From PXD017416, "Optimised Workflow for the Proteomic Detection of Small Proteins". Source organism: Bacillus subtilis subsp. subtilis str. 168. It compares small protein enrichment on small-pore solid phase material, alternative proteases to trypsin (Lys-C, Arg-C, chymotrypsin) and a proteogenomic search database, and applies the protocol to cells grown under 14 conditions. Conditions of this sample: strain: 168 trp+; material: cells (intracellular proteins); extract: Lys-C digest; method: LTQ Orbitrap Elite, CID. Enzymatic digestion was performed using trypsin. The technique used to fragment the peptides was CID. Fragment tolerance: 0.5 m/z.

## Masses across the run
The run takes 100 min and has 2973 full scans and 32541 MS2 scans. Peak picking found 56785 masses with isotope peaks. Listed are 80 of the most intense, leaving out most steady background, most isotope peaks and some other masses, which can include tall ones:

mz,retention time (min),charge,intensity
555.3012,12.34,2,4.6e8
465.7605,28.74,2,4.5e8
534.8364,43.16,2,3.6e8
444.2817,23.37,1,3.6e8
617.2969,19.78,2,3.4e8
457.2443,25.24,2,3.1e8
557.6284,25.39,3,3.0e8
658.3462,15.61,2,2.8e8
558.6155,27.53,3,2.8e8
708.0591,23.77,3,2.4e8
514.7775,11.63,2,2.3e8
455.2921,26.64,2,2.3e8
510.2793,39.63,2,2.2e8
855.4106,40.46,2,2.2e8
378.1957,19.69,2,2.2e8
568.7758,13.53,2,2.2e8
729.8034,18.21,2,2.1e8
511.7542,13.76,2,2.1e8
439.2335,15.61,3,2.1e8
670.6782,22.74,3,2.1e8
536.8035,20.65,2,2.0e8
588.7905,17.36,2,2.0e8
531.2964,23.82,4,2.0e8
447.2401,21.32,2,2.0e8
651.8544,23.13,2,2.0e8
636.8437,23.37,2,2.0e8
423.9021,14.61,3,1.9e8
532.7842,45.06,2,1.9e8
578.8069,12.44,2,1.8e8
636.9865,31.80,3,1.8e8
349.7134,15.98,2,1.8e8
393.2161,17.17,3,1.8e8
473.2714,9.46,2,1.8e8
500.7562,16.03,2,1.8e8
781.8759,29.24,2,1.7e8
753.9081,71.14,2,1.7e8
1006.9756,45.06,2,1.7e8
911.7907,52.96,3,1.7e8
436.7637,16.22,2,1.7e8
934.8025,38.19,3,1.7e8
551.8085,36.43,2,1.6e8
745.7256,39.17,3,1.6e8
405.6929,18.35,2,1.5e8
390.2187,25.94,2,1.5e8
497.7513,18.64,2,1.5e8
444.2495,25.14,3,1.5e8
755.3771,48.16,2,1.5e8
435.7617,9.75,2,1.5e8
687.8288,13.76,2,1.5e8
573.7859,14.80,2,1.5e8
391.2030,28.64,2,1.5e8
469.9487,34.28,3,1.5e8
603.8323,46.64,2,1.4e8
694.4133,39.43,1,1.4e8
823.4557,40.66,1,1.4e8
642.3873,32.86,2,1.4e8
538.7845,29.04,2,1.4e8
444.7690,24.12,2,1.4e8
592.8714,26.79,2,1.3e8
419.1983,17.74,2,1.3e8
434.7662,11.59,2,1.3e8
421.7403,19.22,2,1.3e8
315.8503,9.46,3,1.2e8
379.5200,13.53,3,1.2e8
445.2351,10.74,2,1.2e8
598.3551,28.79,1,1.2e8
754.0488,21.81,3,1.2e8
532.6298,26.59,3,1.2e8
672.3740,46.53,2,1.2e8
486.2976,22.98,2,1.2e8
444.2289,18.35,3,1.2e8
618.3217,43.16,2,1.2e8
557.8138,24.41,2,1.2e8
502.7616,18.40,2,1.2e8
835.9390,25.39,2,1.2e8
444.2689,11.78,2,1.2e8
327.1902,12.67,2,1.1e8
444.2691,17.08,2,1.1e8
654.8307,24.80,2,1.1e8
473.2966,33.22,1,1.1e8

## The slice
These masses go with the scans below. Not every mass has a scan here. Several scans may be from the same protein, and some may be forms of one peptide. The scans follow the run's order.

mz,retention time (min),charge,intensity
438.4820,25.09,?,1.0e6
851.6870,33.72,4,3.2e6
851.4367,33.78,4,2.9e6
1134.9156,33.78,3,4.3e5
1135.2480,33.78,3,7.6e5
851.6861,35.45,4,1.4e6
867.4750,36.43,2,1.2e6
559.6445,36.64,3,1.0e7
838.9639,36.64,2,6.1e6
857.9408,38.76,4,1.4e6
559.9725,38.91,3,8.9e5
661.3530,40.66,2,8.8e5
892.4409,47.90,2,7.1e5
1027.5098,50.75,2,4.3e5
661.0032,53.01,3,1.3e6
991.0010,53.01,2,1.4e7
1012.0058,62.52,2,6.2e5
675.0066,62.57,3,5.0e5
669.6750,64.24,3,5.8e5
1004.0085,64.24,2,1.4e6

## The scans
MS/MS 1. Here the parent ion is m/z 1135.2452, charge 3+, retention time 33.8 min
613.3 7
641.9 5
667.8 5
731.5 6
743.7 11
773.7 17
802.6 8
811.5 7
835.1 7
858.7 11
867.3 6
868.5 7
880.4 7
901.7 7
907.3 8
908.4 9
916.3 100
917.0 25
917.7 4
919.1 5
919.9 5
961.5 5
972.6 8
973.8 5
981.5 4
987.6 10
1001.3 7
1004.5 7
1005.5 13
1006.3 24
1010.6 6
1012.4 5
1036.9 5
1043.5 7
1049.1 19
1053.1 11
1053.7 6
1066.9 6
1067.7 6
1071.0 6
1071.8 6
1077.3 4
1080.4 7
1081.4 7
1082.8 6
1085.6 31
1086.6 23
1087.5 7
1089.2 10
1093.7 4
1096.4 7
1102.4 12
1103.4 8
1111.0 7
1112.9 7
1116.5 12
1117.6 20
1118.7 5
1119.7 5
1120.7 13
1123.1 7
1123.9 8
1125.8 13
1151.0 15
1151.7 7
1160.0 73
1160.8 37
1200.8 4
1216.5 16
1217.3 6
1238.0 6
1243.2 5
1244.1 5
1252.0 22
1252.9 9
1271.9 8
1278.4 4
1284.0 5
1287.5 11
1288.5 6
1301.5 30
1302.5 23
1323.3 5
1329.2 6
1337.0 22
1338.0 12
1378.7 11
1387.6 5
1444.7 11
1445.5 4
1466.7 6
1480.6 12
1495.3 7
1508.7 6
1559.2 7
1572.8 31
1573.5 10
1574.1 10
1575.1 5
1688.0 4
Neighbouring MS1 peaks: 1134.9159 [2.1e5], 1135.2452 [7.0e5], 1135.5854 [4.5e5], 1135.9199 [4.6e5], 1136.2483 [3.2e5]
Best match: RAGYTAVISHR(+0.98)SGETEDSTIADIAVATNAGQIK
Reliability: moderate, 75%
Could also be: -
Source protein: Enolase (eno, P37869), if the peptide is right
Marked peaks:
mz,ion
731.5,y7
802.6,y8 +A
972.6,y10 +AV
1085.6,y11 +I
1200.8,y12 +D
1688.0,y17
916.3,b17++
1010.6,b19++ +ST
1102.4,b21++ +IA
1160.0,b22++ +D
1216.5,b23++ +I
1252.0,b24++ +A
1301.5,b25++ +V
1337.0,b26++ +A
1444.7,b28++ +TN
1480.6,b29++ +A
1508.7,b30++ +G
1006.3,b30+++
1049.1,b31+++ +Q
1151.0,b22-H2O++
1378.7,b27-H2O++
743.7,y15++ or b14++
1572.8,y16 or b31++
973.8,y10 13C
1086.6,y11 13C

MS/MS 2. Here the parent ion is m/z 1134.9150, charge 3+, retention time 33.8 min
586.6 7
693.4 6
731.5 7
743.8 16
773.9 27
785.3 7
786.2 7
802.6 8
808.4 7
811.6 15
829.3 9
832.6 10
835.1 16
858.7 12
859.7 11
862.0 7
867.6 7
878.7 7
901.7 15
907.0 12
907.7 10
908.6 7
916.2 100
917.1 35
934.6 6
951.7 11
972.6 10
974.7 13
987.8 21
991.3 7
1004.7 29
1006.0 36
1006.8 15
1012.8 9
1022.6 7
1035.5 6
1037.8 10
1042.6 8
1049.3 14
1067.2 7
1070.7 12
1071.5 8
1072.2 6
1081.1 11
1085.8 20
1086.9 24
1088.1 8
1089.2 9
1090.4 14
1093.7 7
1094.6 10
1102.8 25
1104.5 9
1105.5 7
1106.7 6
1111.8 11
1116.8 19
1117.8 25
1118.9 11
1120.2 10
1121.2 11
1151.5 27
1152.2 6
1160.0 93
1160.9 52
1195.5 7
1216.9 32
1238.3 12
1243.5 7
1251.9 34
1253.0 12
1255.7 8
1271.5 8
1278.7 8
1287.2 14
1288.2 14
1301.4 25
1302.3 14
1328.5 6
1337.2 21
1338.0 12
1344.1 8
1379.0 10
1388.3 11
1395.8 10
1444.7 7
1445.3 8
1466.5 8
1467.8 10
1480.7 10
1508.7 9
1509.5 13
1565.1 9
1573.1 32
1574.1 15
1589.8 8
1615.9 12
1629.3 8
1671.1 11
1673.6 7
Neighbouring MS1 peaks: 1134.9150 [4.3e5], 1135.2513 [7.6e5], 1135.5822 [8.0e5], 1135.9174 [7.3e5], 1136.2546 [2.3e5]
Best match: RAGYTAVISHRSGETEDSTIADIAVATNAGQIK
Reliability: high, 90%
Could also be: -
Source protein: Enolase (eno, P37869)
Marked peaks:
mz,ion
731.5,y7
802.6,y8 +A
901.7,y9 +V
972.6,y10 +A
1085.8,y11 +I
1573.1,y16
832.6,b8
858.7,b16++
916.2,b17++ +D
1160.0,b22++
1251.9,b24++ +IA
1301.4,b25++ +V
1508.7,b30++
1006.0,b30+++
743.8,b14++ or y15++
1574.1,y16 13C

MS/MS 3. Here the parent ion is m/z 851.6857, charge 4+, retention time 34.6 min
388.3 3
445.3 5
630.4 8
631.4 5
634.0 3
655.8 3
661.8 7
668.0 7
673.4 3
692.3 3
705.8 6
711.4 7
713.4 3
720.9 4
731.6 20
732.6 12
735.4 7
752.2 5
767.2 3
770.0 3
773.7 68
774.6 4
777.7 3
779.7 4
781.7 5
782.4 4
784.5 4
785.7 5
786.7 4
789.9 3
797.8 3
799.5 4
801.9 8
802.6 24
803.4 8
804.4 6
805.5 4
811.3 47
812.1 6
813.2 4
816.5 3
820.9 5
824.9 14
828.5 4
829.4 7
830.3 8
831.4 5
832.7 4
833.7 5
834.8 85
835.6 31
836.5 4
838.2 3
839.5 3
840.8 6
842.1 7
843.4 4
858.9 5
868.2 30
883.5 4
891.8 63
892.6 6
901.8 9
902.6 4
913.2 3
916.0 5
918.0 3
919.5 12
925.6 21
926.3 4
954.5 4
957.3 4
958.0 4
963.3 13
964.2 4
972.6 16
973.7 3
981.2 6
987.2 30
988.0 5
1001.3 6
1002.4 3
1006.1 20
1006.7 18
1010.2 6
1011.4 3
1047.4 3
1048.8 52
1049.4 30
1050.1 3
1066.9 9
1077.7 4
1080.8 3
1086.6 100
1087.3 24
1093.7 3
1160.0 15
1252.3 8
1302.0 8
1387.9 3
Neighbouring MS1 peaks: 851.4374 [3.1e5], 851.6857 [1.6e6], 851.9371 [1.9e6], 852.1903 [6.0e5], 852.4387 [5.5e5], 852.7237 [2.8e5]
Best match: RAGYTAVISHRSGETEDSTIADIAVATNAGQIK isolated at M+1
Reliability: very low, 35%
Could also be: RAGYTAVISHR(+0.98)SGETEDSTIADIAVATNAGQIK - very low, 20%; R(+0.98)AGYTAVISHRSGETEDSTIADIAVATNAGQIK - very low, 20%
Source protein: Enolase (eno, P37869), if the peptide is right
Marked peaks for the leading candidate:
mz,ion
388.3,y3 +QIK
445.3,y4 +G
630.4,y6 +NA
731.6,y7 +T
802.6,y8 +A
901.8,y9 +V
972.6,y10 +A
832.7,b8
919.5,b9 +S
1066.9,b20++
1160.0,b22++ +AD
773.7,b22+++
811.3,b23+++ +I
834.8,b24+++ +A
868.2,b25+++ +V
891.8,b26+++ +A
963.3,b28+++ +TN
987.2,b29+++ +A
1006.1,b30+++ +G
1048.8,b31+++ +Q
1086.6,b32+++ +I
1087.3,y22-H2O++
732.6,y7 13C
803.4,y8 13C
973.7,y10 13C

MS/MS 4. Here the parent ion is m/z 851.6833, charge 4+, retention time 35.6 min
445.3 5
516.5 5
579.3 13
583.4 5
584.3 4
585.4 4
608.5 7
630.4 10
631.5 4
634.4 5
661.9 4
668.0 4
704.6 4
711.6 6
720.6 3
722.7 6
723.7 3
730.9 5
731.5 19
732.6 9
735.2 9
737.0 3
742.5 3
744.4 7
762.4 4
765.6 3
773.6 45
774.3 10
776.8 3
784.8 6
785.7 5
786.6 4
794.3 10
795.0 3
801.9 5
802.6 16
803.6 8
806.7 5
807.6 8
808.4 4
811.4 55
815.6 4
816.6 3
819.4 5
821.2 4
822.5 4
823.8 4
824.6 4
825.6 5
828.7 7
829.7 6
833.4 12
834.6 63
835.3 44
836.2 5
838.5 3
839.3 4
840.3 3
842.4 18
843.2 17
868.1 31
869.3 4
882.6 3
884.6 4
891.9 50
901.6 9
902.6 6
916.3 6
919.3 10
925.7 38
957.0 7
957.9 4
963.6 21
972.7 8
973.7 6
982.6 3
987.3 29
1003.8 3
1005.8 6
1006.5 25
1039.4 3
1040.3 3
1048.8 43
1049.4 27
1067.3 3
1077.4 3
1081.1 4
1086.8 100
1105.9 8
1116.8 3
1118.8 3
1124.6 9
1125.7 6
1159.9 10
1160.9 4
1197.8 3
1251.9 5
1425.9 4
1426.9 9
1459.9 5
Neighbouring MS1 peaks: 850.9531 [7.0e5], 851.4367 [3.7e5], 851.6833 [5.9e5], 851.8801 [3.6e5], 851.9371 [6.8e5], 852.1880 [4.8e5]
Compared with scan 2, this peptide measures about 0.98 Da heavier. Recurring here: that scan's b22++, y7, y8, y9 and y10.
Best match: R(+0.98)AGYTAVISHRSGETEDSTIADIAVATNAGQIK
Reliability: moderate, 75%
Could also be: -
Source protein: Enolase (eno, P37869), if the peptide is right
Marked peaks:
mz,ion
445.3,y4
516.5,y5 +A
630.4,y6 +N
731.5,y7 +T
802.6,y8 +A
901.6,y9 +V
972.7,y10 +A
720.6,b7
833.4,b8 +I
794.3,b15++
1159.9,b22++
811.4,b23+++ +I
835.3,b24+++ +A
868.1,b25+++ +V
891.9,b26+++ +A
925.7,b27+++ +T
963.6,b28+++ +N
987.3,b29+++ +A
1006.5,b30+++ +G
1086.8,b32+++ +QI
815.6,b8-H2O
631.5,y6 13C
732.6,y7 13C
803.6,y8 13C
973.7,y10 13C

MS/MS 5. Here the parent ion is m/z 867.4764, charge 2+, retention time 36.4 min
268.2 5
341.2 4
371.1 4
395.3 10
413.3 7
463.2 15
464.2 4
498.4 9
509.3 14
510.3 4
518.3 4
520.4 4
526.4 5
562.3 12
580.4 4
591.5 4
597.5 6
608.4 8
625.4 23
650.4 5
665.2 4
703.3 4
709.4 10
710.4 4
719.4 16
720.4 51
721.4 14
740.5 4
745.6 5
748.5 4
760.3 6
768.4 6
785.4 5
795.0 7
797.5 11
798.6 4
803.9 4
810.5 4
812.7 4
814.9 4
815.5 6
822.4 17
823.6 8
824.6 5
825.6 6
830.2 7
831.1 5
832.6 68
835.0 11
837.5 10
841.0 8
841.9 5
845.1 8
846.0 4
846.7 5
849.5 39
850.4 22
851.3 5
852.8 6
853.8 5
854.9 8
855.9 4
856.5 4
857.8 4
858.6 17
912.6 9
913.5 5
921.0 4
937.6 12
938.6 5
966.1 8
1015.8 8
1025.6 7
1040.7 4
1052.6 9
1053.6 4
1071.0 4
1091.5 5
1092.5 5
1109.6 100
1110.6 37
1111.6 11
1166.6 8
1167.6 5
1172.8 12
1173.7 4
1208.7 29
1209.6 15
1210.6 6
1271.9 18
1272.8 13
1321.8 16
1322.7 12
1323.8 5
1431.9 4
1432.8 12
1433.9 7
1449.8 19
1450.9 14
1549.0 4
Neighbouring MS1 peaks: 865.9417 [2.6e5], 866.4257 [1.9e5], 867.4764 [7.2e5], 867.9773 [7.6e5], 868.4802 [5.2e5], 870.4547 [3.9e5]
Best match: (+57.02)-KVQLVGDDLFVTNTK
Reliability: low, 60%
Could also be: K(+57.02)VQLVGDDLFVTNTK - very low, 10%
The fragments leave the site open.
Source protein: Enolase (eno, P37869), if the peptide is right
Marked peaks for the leading candidate:
mz,ion
463.2,y4
562.3,y5 +V
709.4,y6 +F
822.4,y7 +L
937.6,y8 +D
1052.6,y9 +D
1109.6,y10 +G
1208.7,y11 +V
1321.8,y12 +L
1449.8,y13 +Q
413.3,b3 +(+57.02)-KVQ
526.4,b4 +L
625.4,b5 +V
797.5,b7 +GD
912.6,b8 +D
1025.6,b9 +L
1172.8,b10 +F
1091.5,y10-H2O
1092.5,y10-NH3
1432.8,y13-NH3
268.2,b2-NH3
395.3,b3-H2O
509.3,b4-NH3
608.4,b5-NH3
498.4,a4
597.5,a5
858.6,prec-H2O++
464.2,y4 13C
510.3,b4-NH3 13C
710.4,y6 13C
798.6,b7 13C
823.6,y7 13C
913.5,b8 13C
938.6,y8 13C
1053.6,y9 13C
1110.6,y10 13C
1173.7,b10 13C
1209.6,y11 13C
1322.7,y12 13C
1433.9,y13-NH3 13C
1450.9,y13 13C

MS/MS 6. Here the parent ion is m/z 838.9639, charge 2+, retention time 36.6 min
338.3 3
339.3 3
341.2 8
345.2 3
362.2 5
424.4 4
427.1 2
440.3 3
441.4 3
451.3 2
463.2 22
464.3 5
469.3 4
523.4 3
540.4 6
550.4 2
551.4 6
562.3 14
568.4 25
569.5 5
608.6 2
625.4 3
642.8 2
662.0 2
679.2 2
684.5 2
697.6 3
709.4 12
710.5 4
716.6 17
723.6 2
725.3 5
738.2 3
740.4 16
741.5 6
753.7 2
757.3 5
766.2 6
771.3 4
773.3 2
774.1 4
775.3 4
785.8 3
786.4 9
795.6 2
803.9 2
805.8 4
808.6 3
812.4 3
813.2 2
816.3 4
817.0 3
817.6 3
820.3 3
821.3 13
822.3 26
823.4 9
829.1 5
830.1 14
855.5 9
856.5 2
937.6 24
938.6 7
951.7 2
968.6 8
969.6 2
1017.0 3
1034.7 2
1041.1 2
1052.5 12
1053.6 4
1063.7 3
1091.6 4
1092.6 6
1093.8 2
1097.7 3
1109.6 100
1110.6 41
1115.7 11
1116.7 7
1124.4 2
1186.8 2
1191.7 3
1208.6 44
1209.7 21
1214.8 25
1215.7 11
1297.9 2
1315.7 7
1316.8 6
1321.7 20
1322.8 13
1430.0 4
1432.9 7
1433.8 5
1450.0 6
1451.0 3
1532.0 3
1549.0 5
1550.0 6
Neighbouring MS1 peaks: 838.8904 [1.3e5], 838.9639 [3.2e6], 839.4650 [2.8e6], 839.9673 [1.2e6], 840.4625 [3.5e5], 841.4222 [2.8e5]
Best match: KVQLVGDDLFVTNTK
Reliability: very high, 99%
Could also be: -
Source protein: Enolase (eno, P37869)
Marked peaks:
mz,ion
362.2,y3 +NTK
463.2,y4 +T
562.3,y5 +V
709.4,y6 +F
822.3,y7 +L
937.6,y8 +D
1052.5,y9 +D
1109.6,y10 +G
1208.6,y11 +V
1321.7,y12 +L
1549.0,y14 +VQ
469.3,b4
568.4,b5 +V
625.4,b6 +G
740.4,b7 +D
855.5,b8 +D
968.6,b9 +L
1115.7,b10 +F
1214.8,b11 +V
1315.7,b12 +T
345.2,y3-NH3
1091.6,y10-H2O
1092.6,y10-NH3
1191.7,y11-NH3
716.6,y13-H2O++
338.3,b3-H2O
339.3,b3-NH3
451.3,b4-H2O
550.4,b5-H2O
551.4,b5-NH3
1097.7,b10-H2O
540.4,a5
830.1,prec-H2O++
464.3,y4 13C
569.5,b5 13C
710.5,y6 13C
741.5,b7 13C
823.4,y7 13C
856.5,b8 13C
938.6,y8 13C
969.6,b9 13C
1053.6,y9 13C
1093.8,y10-NH3 13C
1110.6,y10 13C
1116.7,b10 13C
1209.7,y11 13C
1215.7,b11 13C
1316.8,b12 13C
1322.8,y12 13C

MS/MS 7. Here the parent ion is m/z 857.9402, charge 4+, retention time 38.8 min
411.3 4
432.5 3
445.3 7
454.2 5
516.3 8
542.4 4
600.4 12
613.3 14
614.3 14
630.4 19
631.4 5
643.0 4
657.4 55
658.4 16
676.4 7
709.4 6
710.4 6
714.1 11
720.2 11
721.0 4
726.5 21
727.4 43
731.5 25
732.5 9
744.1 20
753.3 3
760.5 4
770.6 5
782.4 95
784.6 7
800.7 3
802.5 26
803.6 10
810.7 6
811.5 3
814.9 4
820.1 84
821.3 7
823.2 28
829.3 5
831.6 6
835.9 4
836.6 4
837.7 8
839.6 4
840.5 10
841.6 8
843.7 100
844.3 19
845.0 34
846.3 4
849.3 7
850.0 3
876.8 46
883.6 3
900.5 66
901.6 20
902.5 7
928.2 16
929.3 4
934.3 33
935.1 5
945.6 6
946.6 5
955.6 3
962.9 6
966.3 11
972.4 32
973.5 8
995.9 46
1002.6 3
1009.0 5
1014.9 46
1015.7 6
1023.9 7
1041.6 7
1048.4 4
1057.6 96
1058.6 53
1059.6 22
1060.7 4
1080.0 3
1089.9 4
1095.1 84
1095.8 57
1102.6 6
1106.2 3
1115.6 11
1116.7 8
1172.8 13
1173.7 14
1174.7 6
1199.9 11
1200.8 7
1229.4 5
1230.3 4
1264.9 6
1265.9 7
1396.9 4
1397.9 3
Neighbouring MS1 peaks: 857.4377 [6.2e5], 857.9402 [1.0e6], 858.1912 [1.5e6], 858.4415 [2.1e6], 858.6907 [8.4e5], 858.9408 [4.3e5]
Against scan 2, the neutral mass is about 26.01 Da heavier. The peaks in common include that scan's y7, y8 and y9. Moved by the same mass, divided by the ion's charge: scan 2's b22++ to 1172.8.
Best match: (+26.02)-RAGYTAVISHRSGETEDSTIADIAVATNAGQIK
Reliability: moderate, 75%
Could also be: -
Source protein: Enolase (eno, P37869), if the peptide is right
Marked peaks:
mz,ion
445.3,y4
516.3,y5 +A
630.4,y6 +N
731.5,y7 +T
802.5,y8 +A
901.6,y9 +V
844.3,y17++
1095.8,y22++
945.6,b9
720.2,b20+++
1172.8,b22++ +AD
782.4,b22+++
820.1,b23+++ +I
843.7,b24+++ +A
876.8,b25+++ +V
995.9,b29+++
1057.6,b31+++ +GQ
1095.1,b32+++ +I
613.3,y6-NH3
727.4,b7-H2O
840.5,b8-H2O
631.4,y6 13C
732.5,y7 13C
803.6,y8 13C
902.5,y9 13C
946.6,b9 13C

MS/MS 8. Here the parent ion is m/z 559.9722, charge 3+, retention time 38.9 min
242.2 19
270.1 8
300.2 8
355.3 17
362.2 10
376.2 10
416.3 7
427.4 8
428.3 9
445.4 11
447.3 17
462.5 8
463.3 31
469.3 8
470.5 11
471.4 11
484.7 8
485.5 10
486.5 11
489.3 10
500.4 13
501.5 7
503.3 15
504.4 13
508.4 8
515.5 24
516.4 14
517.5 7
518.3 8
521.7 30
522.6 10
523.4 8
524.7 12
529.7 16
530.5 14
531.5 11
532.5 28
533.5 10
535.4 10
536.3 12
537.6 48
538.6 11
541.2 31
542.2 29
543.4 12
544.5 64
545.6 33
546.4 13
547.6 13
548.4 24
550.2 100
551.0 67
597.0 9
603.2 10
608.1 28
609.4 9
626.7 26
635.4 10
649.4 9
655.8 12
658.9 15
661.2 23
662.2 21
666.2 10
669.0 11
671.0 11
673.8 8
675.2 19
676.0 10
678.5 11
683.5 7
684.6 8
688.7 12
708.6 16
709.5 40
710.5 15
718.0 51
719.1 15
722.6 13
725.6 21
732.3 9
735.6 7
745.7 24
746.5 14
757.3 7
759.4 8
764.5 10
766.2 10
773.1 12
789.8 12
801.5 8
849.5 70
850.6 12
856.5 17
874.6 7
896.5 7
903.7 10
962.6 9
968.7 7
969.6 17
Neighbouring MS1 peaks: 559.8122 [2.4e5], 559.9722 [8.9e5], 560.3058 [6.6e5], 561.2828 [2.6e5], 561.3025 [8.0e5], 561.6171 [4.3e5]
Compared with scan 6, this peptide measures about 0.98 Da heavier. The peaks in common include that scan's y3, y4 and y6.
Best match: KVQ(+0.98)LVGDDLFVTNTK
Reliability: high, 90%
Could also be: -
Source protein: Enolase (eno, P37869)
Marked peaks:
mz,ion
362.2,y3 +NTK
463.3,y4 +T
709.5,y6 +FV
469.3,y8++ +DL
856.5,b8
969.6,b9 +L
485.5,b9++
658.9,b12++ +FVT
710.5,y6 13C

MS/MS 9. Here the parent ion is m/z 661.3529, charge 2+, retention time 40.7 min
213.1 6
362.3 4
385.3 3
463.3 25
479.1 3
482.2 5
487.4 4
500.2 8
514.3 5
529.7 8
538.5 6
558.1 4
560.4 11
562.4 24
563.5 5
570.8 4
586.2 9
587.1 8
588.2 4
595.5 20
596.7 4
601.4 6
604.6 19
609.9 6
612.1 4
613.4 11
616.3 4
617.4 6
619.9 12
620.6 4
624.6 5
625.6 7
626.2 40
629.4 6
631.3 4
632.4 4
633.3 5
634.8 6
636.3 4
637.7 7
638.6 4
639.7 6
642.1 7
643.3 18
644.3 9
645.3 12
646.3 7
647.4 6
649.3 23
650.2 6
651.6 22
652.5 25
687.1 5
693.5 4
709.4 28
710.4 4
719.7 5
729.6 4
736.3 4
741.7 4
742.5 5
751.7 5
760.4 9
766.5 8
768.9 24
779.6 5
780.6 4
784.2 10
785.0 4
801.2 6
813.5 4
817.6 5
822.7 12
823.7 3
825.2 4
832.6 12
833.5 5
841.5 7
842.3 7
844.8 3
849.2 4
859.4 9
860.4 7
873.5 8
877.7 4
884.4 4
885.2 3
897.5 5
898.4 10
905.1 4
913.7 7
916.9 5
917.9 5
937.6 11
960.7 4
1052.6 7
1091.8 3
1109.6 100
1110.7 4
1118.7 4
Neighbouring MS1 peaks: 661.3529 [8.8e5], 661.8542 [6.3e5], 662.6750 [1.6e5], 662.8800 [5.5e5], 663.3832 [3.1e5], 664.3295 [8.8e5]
Against scan 6, the neutral mass is about 355.22 Da lighter. The peaks in common include that scan's y3, y4, y5, y6, y7, y8, y9 and y10. Moved by the same mass: scan 6's b7 to 385.3 (b4 here), b8 to 500.2 (b5 here), b9 to 613.4 (b6 here), b10 to 760.4 (b7 here), b11 to 859.4 (b8 here).
Best match: LVGDDLFVTNTK
Reliability: very high, 99%
Could also be: -
Source protein: Enolase (eno, P37869)
Marked peaks:
mz,ion
362.3,y3 +NTK
463.3,y4 +T
562.4,y5 +V
709.4,y6 +F
822.7,y7 +L
937.6,y8 +D
1052.6,y9 +D
1109.6,y10 +G
385.3,b4
500.2,b5 +D
613.4,b6 +L
760.4,b7 +F
859.4,b8 +V
482.2,b5-H2O
742.5,b7-H2O
841.5,b8-H2O
652.5,prec-H2O++
563.5,y5 13C
710.4,y6 13C
823.7,y7 13C
1110.7,y10 13C

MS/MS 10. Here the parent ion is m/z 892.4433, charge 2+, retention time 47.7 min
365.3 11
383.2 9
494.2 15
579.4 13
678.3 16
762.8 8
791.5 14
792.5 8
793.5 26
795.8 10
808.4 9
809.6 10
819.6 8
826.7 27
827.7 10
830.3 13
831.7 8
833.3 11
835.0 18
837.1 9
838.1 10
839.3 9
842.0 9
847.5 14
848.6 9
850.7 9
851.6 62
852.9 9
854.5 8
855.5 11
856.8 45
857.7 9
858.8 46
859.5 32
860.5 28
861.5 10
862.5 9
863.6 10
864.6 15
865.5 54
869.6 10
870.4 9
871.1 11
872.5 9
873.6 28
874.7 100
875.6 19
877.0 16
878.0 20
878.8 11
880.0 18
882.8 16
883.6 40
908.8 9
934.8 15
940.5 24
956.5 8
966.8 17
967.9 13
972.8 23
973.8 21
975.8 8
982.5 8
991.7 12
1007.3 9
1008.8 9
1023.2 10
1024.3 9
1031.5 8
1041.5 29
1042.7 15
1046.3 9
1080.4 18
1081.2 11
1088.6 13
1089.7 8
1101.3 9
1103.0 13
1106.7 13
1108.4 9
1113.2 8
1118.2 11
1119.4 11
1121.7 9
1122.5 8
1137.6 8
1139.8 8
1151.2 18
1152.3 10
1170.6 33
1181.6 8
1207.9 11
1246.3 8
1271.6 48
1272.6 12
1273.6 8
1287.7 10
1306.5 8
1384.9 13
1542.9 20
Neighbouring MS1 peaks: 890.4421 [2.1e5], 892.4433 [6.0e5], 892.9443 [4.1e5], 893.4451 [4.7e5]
Best match: QIGTLTETFDAIEM(+15.99)AK
Reliability: very high, 99%
Could also be: -
Source protein: Enolase (eno, P37869)
Marked peaks:
mz,ion
365.3,y3 +M(+15.99)AK
494.2,y4 +E
678.3,y6 +AI
793.5,y7 +D
940.5,y8 +F
1041.5,y9 +T
1170.6,y10 +E
1271.6,y11 +T
1384.9,y12 +L
1542.9,y14 +GT
1106.7,b10
383.2,b4-NH3
1088.6,b10-H2O
883.6,prec-H2O++
1042.7,y9 13C
1089.7,b10-H2O 13C
1272.6,y11 13C

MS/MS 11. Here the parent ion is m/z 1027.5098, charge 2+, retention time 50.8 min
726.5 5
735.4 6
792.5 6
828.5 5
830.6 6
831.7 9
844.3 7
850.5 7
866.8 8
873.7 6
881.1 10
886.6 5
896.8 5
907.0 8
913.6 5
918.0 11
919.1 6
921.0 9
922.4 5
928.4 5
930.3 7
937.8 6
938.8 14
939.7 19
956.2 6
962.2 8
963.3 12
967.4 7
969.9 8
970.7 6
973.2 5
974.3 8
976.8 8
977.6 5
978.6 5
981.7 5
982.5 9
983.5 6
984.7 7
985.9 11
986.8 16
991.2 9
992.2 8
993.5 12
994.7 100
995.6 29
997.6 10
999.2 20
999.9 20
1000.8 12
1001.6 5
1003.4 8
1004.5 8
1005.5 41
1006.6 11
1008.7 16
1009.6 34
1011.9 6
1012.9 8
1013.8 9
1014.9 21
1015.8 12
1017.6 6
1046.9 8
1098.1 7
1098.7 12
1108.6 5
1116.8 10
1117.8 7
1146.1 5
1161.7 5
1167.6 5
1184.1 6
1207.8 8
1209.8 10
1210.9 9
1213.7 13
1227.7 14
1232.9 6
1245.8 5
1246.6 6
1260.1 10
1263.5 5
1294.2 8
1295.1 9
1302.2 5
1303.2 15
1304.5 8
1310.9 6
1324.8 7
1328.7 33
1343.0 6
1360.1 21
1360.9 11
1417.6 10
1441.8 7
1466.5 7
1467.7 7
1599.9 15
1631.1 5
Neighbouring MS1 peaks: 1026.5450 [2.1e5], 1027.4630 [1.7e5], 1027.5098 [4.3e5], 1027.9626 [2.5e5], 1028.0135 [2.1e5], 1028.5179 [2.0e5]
Best match: VNQIGTLTETFDAIE(+57.02)M(+15.99)AK
Reliability: very low, 30%
Could also be: VNQIGTLTETFD(+57.02)AIEM(+15.99)AK - very low, 5%
The fragments leave the site open.
Source protein: Enolase (eno, P37869), if the peptide is right
Marked peaks for the leading candidate:
mz,ion
735.4,y6
850.5,y7 +D
997.6,y8 +F
1098.7,y9 +T
1227.7,y10 +E
1328.7,y11 +T
1441.8,y12 +L
1599.9,y14 +GT
921.0,y16++ +QI
726.5,b7
939.7,b9-NH3

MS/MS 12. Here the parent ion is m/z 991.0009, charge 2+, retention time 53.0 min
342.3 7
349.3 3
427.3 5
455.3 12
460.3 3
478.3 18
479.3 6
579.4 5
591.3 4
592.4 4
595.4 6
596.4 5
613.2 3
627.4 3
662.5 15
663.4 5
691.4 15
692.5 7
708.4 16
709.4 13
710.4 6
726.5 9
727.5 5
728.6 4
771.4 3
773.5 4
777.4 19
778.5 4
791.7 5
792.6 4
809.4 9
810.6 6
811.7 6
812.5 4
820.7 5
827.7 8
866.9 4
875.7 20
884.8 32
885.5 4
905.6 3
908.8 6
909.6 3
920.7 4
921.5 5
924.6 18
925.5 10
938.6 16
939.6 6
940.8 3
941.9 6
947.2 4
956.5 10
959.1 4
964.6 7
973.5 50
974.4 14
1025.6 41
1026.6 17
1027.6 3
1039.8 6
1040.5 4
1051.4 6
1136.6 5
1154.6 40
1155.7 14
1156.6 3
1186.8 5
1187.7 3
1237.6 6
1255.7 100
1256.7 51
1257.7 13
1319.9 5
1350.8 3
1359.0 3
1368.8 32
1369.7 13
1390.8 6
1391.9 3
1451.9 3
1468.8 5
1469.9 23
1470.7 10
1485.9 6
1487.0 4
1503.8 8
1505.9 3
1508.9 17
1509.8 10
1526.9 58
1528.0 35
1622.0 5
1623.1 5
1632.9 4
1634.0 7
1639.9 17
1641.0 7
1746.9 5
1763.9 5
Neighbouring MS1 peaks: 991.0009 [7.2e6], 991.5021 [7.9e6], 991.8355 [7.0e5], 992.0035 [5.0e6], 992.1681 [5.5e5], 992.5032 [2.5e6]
Best match: VNQIGTLTETFDAIEMAK
Reliability: very high, 99%
Could also be: -
Source protein: Enolase (eno, P37869)
Marked peaks:
mz,ion
349.3,y3 +MAK
478.3,y4 +E
591.3,y5 +I
662.5,y6 +A
777.4,y7 +D
924.6,y8 +F
1025.6,y9 +T
1154.6,y10 +E
1255.7,y11 +T
1368.8,y12 +L
1469.9,y13 +T
1526.9,y14 +G
1639.9,y15 +I
884.8,y16++ +Q
342.3,b3 +VNQ
455.3,b4 +I
726.5,b7 +GTL
827.7,b8 +T
956.5,b9 +E
1319.9,b12 +TFD
1390.8,b13 +A
1503.8,b14 +I
1632.9,b15 +E
1763.9,b16 +M
460.3,y4-H2O
1136.6,y10-H2O
1237.6,y11-H2O
1350.8,y12-H2O
1451.9,y13-H2O
1508.9,y14-H2O
875.7,y16-H2O++
595.4,b6-H2O
708.4,b7-H2O
809.4,b8-H2O
938.6,b9-H2O
1485.9,b14-H2O
1746.9,b16-NH3
427.3,a4
479.3,y4 13C
663.4,y6 13C
727.5,b7 13C
778.5,y7 13C
925.5,y8 13C
1026.6,y9 13C
1155.7,y10 13C
1256.7,y11 13C
1369.7,y12 13C
1391.9,b13 13C
1470.7,y13 13C
1509.8,y14-H2O 13C
1528.0,y14 13C
1641.0,y15 13C

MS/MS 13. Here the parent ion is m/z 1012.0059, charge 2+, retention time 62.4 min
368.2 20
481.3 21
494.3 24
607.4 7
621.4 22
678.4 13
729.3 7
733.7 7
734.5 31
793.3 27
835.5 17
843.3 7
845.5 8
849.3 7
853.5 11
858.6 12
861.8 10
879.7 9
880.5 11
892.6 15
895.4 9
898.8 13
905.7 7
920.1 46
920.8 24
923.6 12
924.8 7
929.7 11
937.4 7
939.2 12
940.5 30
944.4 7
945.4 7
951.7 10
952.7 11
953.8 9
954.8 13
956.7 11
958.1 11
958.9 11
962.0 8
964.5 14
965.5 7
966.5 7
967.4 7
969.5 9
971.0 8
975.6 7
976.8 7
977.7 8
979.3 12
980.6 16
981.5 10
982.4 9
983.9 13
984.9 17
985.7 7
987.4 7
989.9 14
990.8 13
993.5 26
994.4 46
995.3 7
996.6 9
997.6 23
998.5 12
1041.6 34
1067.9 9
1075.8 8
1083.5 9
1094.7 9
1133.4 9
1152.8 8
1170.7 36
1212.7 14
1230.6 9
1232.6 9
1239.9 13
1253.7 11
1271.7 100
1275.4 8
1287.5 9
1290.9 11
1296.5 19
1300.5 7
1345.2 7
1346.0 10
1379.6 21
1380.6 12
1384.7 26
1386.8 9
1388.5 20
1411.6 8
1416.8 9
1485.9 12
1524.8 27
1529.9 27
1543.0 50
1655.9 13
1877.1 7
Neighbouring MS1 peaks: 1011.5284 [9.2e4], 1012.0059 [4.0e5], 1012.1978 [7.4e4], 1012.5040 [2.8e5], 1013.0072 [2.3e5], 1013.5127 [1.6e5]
Against scan 10, this peptide measures about 239.13 Da heavier. The peaks in common include scan 10's y6, y7, y8, y9, y10, y11, y12 and y14.
Best match: (+26.02)-VNQIGTLTETFDAIEM(+15.99)AK
Reliability: moderate, 75%
Could also be: -
Source protein: Enolase (eno, P37869), if the peptide is right
Marked peaks:
mz,ion
494.3,y4
607.4,y5 +I
678.4,y6 +A
793.3,y7 +D
940.5,y8 +F
1041.6,y9 +T
1170.7,y10 +E
1271.7,y11 +T
1384.7,y12 +L
1485.9,y13 +T
1543.0,y14 +G
1655.9,y15 +I
892.6,y16++ +Q
368.2,b3 +(+26.02)-VNQ
481.3,b4 +I
853.5,b8
1083.5,b10 +ET
1230.6,b11 +F
1416.8,b13 +DA
1529.9,b14 +I
1877.1,b17 +EM(+15.99)A
1253.7,y11-H2O
1524.8,y14-H2O
621.4,b6-H2O
734.5,b7-H2O
835.5,b8-H2O
964.5,b9-H2O
1212.7,b11-H2O

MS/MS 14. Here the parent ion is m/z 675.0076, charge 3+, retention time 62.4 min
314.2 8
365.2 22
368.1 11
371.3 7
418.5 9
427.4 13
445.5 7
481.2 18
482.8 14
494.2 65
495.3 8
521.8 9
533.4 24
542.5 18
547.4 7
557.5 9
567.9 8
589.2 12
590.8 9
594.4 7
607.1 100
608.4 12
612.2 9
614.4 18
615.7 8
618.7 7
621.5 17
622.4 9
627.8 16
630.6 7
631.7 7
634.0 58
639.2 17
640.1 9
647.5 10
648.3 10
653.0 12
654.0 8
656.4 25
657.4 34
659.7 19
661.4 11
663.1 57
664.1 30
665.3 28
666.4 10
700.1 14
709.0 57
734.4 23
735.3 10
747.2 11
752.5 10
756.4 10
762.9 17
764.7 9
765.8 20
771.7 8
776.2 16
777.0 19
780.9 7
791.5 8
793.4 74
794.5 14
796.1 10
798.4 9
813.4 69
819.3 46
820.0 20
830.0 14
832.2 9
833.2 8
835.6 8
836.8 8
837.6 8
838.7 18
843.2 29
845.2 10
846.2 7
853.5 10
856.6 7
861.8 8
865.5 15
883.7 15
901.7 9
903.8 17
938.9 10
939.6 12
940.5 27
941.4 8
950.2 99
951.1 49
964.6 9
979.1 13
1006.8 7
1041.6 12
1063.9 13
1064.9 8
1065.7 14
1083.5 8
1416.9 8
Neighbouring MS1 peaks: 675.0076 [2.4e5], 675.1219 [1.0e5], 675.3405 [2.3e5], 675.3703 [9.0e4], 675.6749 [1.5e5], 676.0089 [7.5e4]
Against scan 10, this peptide measures about 239.13 Da heavier. Recurring here: scan 10's y3, y4, y7, y8 and y9.
Best match: (+26.02)-VNQIGTLTETFDAIEM(+15.99)AK
Reliability: moderate, 75%
Could also be: -
Source protein: Enolase (eno, P37869), if the peptide is right
Marked peaks:
mz,ion
365.2,y3 +M(+15.99)AK
494.2,y4 +E
793.4,y7 +DAI
940.5,y8 +F
1041.6,y9 +T
368.1,b3 +(+26.02)-VNQ
752.5,b7
853.5,b8 +T
1083.5,b10 +ET
542.5,b10++
615.7,b11++ +F
1416.9,b13 +DA
709.0,b13++
830.0,b15++ +IE
938.9,b17++ +M(+15.99)A
964.6,b9-H2O
756.4,b14-H2O++
734.4,b7-H2O or y13-H2O++
495.3,y4 13C
794.5,y7 13C
941.4,y8 13C

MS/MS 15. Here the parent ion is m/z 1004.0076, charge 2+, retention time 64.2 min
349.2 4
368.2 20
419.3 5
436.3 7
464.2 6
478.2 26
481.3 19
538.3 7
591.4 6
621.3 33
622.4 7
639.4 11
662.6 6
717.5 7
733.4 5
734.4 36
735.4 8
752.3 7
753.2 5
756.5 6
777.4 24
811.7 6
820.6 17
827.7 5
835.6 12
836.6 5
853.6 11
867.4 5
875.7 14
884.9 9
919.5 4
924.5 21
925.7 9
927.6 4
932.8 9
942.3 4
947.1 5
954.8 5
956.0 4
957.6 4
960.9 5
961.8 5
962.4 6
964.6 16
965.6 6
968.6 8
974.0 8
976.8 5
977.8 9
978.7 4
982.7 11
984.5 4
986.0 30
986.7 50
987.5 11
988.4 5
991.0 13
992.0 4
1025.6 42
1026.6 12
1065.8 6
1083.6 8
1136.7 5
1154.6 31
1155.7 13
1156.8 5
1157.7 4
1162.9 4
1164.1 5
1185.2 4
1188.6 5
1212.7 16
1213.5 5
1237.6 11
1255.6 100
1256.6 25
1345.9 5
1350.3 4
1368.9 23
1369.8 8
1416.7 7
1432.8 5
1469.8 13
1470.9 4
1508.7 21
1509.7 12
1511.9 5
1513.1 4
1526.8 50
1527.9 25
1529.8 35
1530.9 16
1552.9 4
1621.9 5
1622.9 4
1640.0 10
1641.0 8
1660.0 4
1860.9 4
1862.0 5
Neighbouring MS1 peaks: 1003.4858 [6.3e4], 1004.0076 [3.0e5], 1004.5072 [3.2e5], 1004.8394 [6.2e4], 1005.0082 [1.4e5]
Against scan 12, the neutral mass is about 26.01 Da heavier. The peaks in common include that scan's y8, y9, y10, y11, y12, y13, y14 and y15. Moved by the same mass: that scan's b3 to 368.2, b4 to 481.3, b8 to 853.6, b9 to 982.7, b13 to 1416.7.
Best match: (+26.02)-VNQIGTLTETFDAIEMAK
Reliability: moderate, 80%
Could also be: -
Source protein: Enolase (eno, P37869), if the peptide is right
Marked peaks:
mz,ion
349.2,y3 +MAK
478.2,y4 +E
591.4,y5 +I
777.4,y7 +DA
924.5,y8 +F
1025.6,y9 +T
1154.6,y10 +E
1255.6,y11 +T
1368.9,y12 +L
1469.8,y13 +T
1526.8,y14 +G
1640.0,y15 +I
820.6,y15++
368.2,b3 +(+26.02)-VNQ
481.3,b4 +I
538.3,b5 +G
639.4,b6 +T
853.6,b8 +LT
982.7,b9 +E
1083.6,b10 +T
1416.7,b13 +FDA
1529.8,b14 +I
1860.9,b17 +EMA
1237.6,y11-H2O
1508.7,y14-H2O
1621.9,y15-H2O
875.7,y16-H2O++
464.2,b4-NH3
621.3,b6-H2O
734.4,b7-H2O
835.6,b8-H2O
964.6,b9-H2O
1212.7,b11-H2O
1511.9,b14-H2O
925.7,y8 13C
1026.6,y9 13C
1155.7,y10 13C
1213.5,b11-H2O 13C
1256.6,y11 13C
1369.8,y12 13C
1470.9,y13 13C
1513.1,b14-H2O 13C
1527.9,y14 13C
1530.9,b14 13C
1862.0,b17 13C

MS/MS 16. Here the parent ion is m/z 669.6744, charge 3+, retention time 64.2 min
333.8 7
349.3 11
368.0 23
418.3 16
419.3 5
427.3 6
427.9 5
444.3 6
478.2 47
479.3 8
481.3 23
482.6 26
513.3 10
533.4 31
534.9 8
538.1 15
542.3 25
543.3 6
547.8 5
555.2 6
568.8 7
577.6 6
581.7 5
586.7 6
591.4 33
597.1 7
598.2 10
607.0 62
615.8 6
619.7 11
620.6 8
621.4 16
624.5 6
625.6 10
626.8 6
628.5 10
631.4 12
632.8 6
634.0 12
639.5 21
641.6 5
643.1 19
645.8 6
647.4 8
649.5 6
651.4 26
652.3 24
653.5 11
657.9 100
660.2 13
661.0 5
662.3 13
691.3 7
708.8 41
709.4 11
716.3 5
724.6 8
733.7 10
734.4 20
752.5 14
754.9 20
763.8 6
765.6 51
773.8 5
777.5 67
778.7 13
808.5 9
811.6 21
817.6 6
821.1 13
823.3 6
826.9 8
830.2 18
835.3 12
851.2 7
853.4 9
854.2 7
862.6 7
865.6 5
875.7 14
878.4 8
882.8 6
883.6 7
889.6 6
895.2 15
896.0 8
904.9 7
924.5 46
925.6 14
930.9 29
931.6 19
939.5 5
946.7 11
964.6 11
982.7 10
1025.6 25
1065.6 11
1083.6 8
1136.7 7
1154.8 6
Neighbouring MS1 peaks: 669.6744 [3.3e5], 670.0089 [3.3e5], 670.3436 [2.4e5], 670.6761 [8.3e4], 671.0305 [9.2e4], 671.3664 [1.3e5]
Against scan 12, this peptide measures about 26.01 Da heavier. Recurring here: scan 12's y3, y4, y5, y6, y7, y8, y9 and y10. Moved by the same mass: scan 12's b4 to 481.3, b7 to 752.5, b8 to 853.4, b9 to 982.7.
Best match: (+26.02)-VNQIGTLTETFDAIEMAK
Reliability: moderate, 80%
Could also be: -
Source protein: Enolase (eno, P37869), if the peptide is right
Marked peaks:
mz,ion
349.3,y3 +MAK
478.2,y4 +E
591.4,y5 +I
662.3,y6 +A
777.5,y7 +D
924.5,y8 +F
1025.6,y9 +T
513.3,y9++
1154.8,y10 +E
628.5,y11++ +T
481.3,b4
639.5,b6 +GT
752.5,b7 +L
853.4,b8 +T
982.7,b9 +E
1083.6,b10 +T
542.3,b10++
708.8,b13++ +FDA
765.6,b14++ +I
830.2,b15++ +E
930.9,b17++ +MA
621.4,b6-H2O
734.4,b7-H2O
533.4,b10-H2O++
607.0,b11-H2O++
479.3,y4 13C
778.7,y7 13C
925.6,y8 13C

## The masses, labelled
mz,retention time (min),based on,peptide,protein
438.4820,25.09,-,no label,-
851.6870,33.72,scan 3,RAGYTAVISHRSGETEDSTIADIAVATNAGQIK isolated at M+1 (only a guess),"eno, if the peptide is right"
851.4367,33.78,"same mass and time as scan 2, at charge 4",RAGYTAVISHRSGETEDSTIADIAVATNAGQIK,eno
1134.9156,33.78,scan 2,RAGYTAVISHRSGETEDSTIADIAVATNAGQIK,eno
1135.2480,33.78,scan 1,RAGYTAVISHR(+0.98)SGETEDSTIADIAVATNAGQIK (uncertain),"eno, if the peptide is right"
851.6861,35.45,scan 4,R(+0.98)AGYTAVISHRSGETEDSTIADIAVATNAGQIK (uncertain),"eno, if the peptide is right"
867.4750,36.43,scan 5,(+57.02)-KVQLVGDDLFVTNTK (uncertain),"eno, if the peptide is right"
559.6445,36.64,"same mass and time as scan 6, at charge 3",KVQLVGDDLFVTNTK,eno
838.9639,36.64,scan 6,KVQLVGDDLFVTNTK,eno
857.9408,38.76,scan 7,(+26.02)-RAGYTAVISHRSGETEDSTIADIAVATNAGQIK (uncertain),"eno, if the peptide is right"
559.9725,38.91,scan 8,KVQ(+0.98)LVGDDLFVTNTK,eno
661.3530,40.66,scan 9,LVGDDLFVTNTK,eno
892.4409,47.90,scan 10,QIGTLTETFDAIEM(+15.99)AK,eno
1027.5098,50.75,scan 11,VNQIGTLTETFDAIE(+57.02)M(+15.99)AK (only a guess),"eno, if the peptide is right"
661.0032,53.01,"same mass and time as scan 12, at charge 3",VNQIGTLTETFDAIEMAK,eno
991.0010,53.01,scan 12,VNQIGTLTETFDAIEMAK,eno
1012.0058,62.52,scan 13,(+26.02)-VNQIGTLTETFDAIEM(+15.99)AK (uncertain),"eno, if the peptide is right"
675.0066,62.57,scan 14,(+26.02)-VNQIGTLTETFDAIEM(+15.99)AK (uncertain),"eno, if the peptide is right"
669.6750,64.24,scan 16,(+26.02)-VNQIGTLTETFDAIEMAK (uncertain),"eno, if the peptide is right"
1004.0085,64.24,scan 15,(+26.02)-VNQIGTLTETFDAIEMAK (uncertain),"eno, if the peptide is right"

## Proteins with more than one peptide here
- Scans 2, 6, 8, 9, 10 and 12: 5 peptides of Enolase (eno, P37869). These scans cover residues 308-322 and 340-390 of its 430 residues. Scans 1, 3, 4, 5, 7, 11, 13, 14, 15 and 16 may belong here too.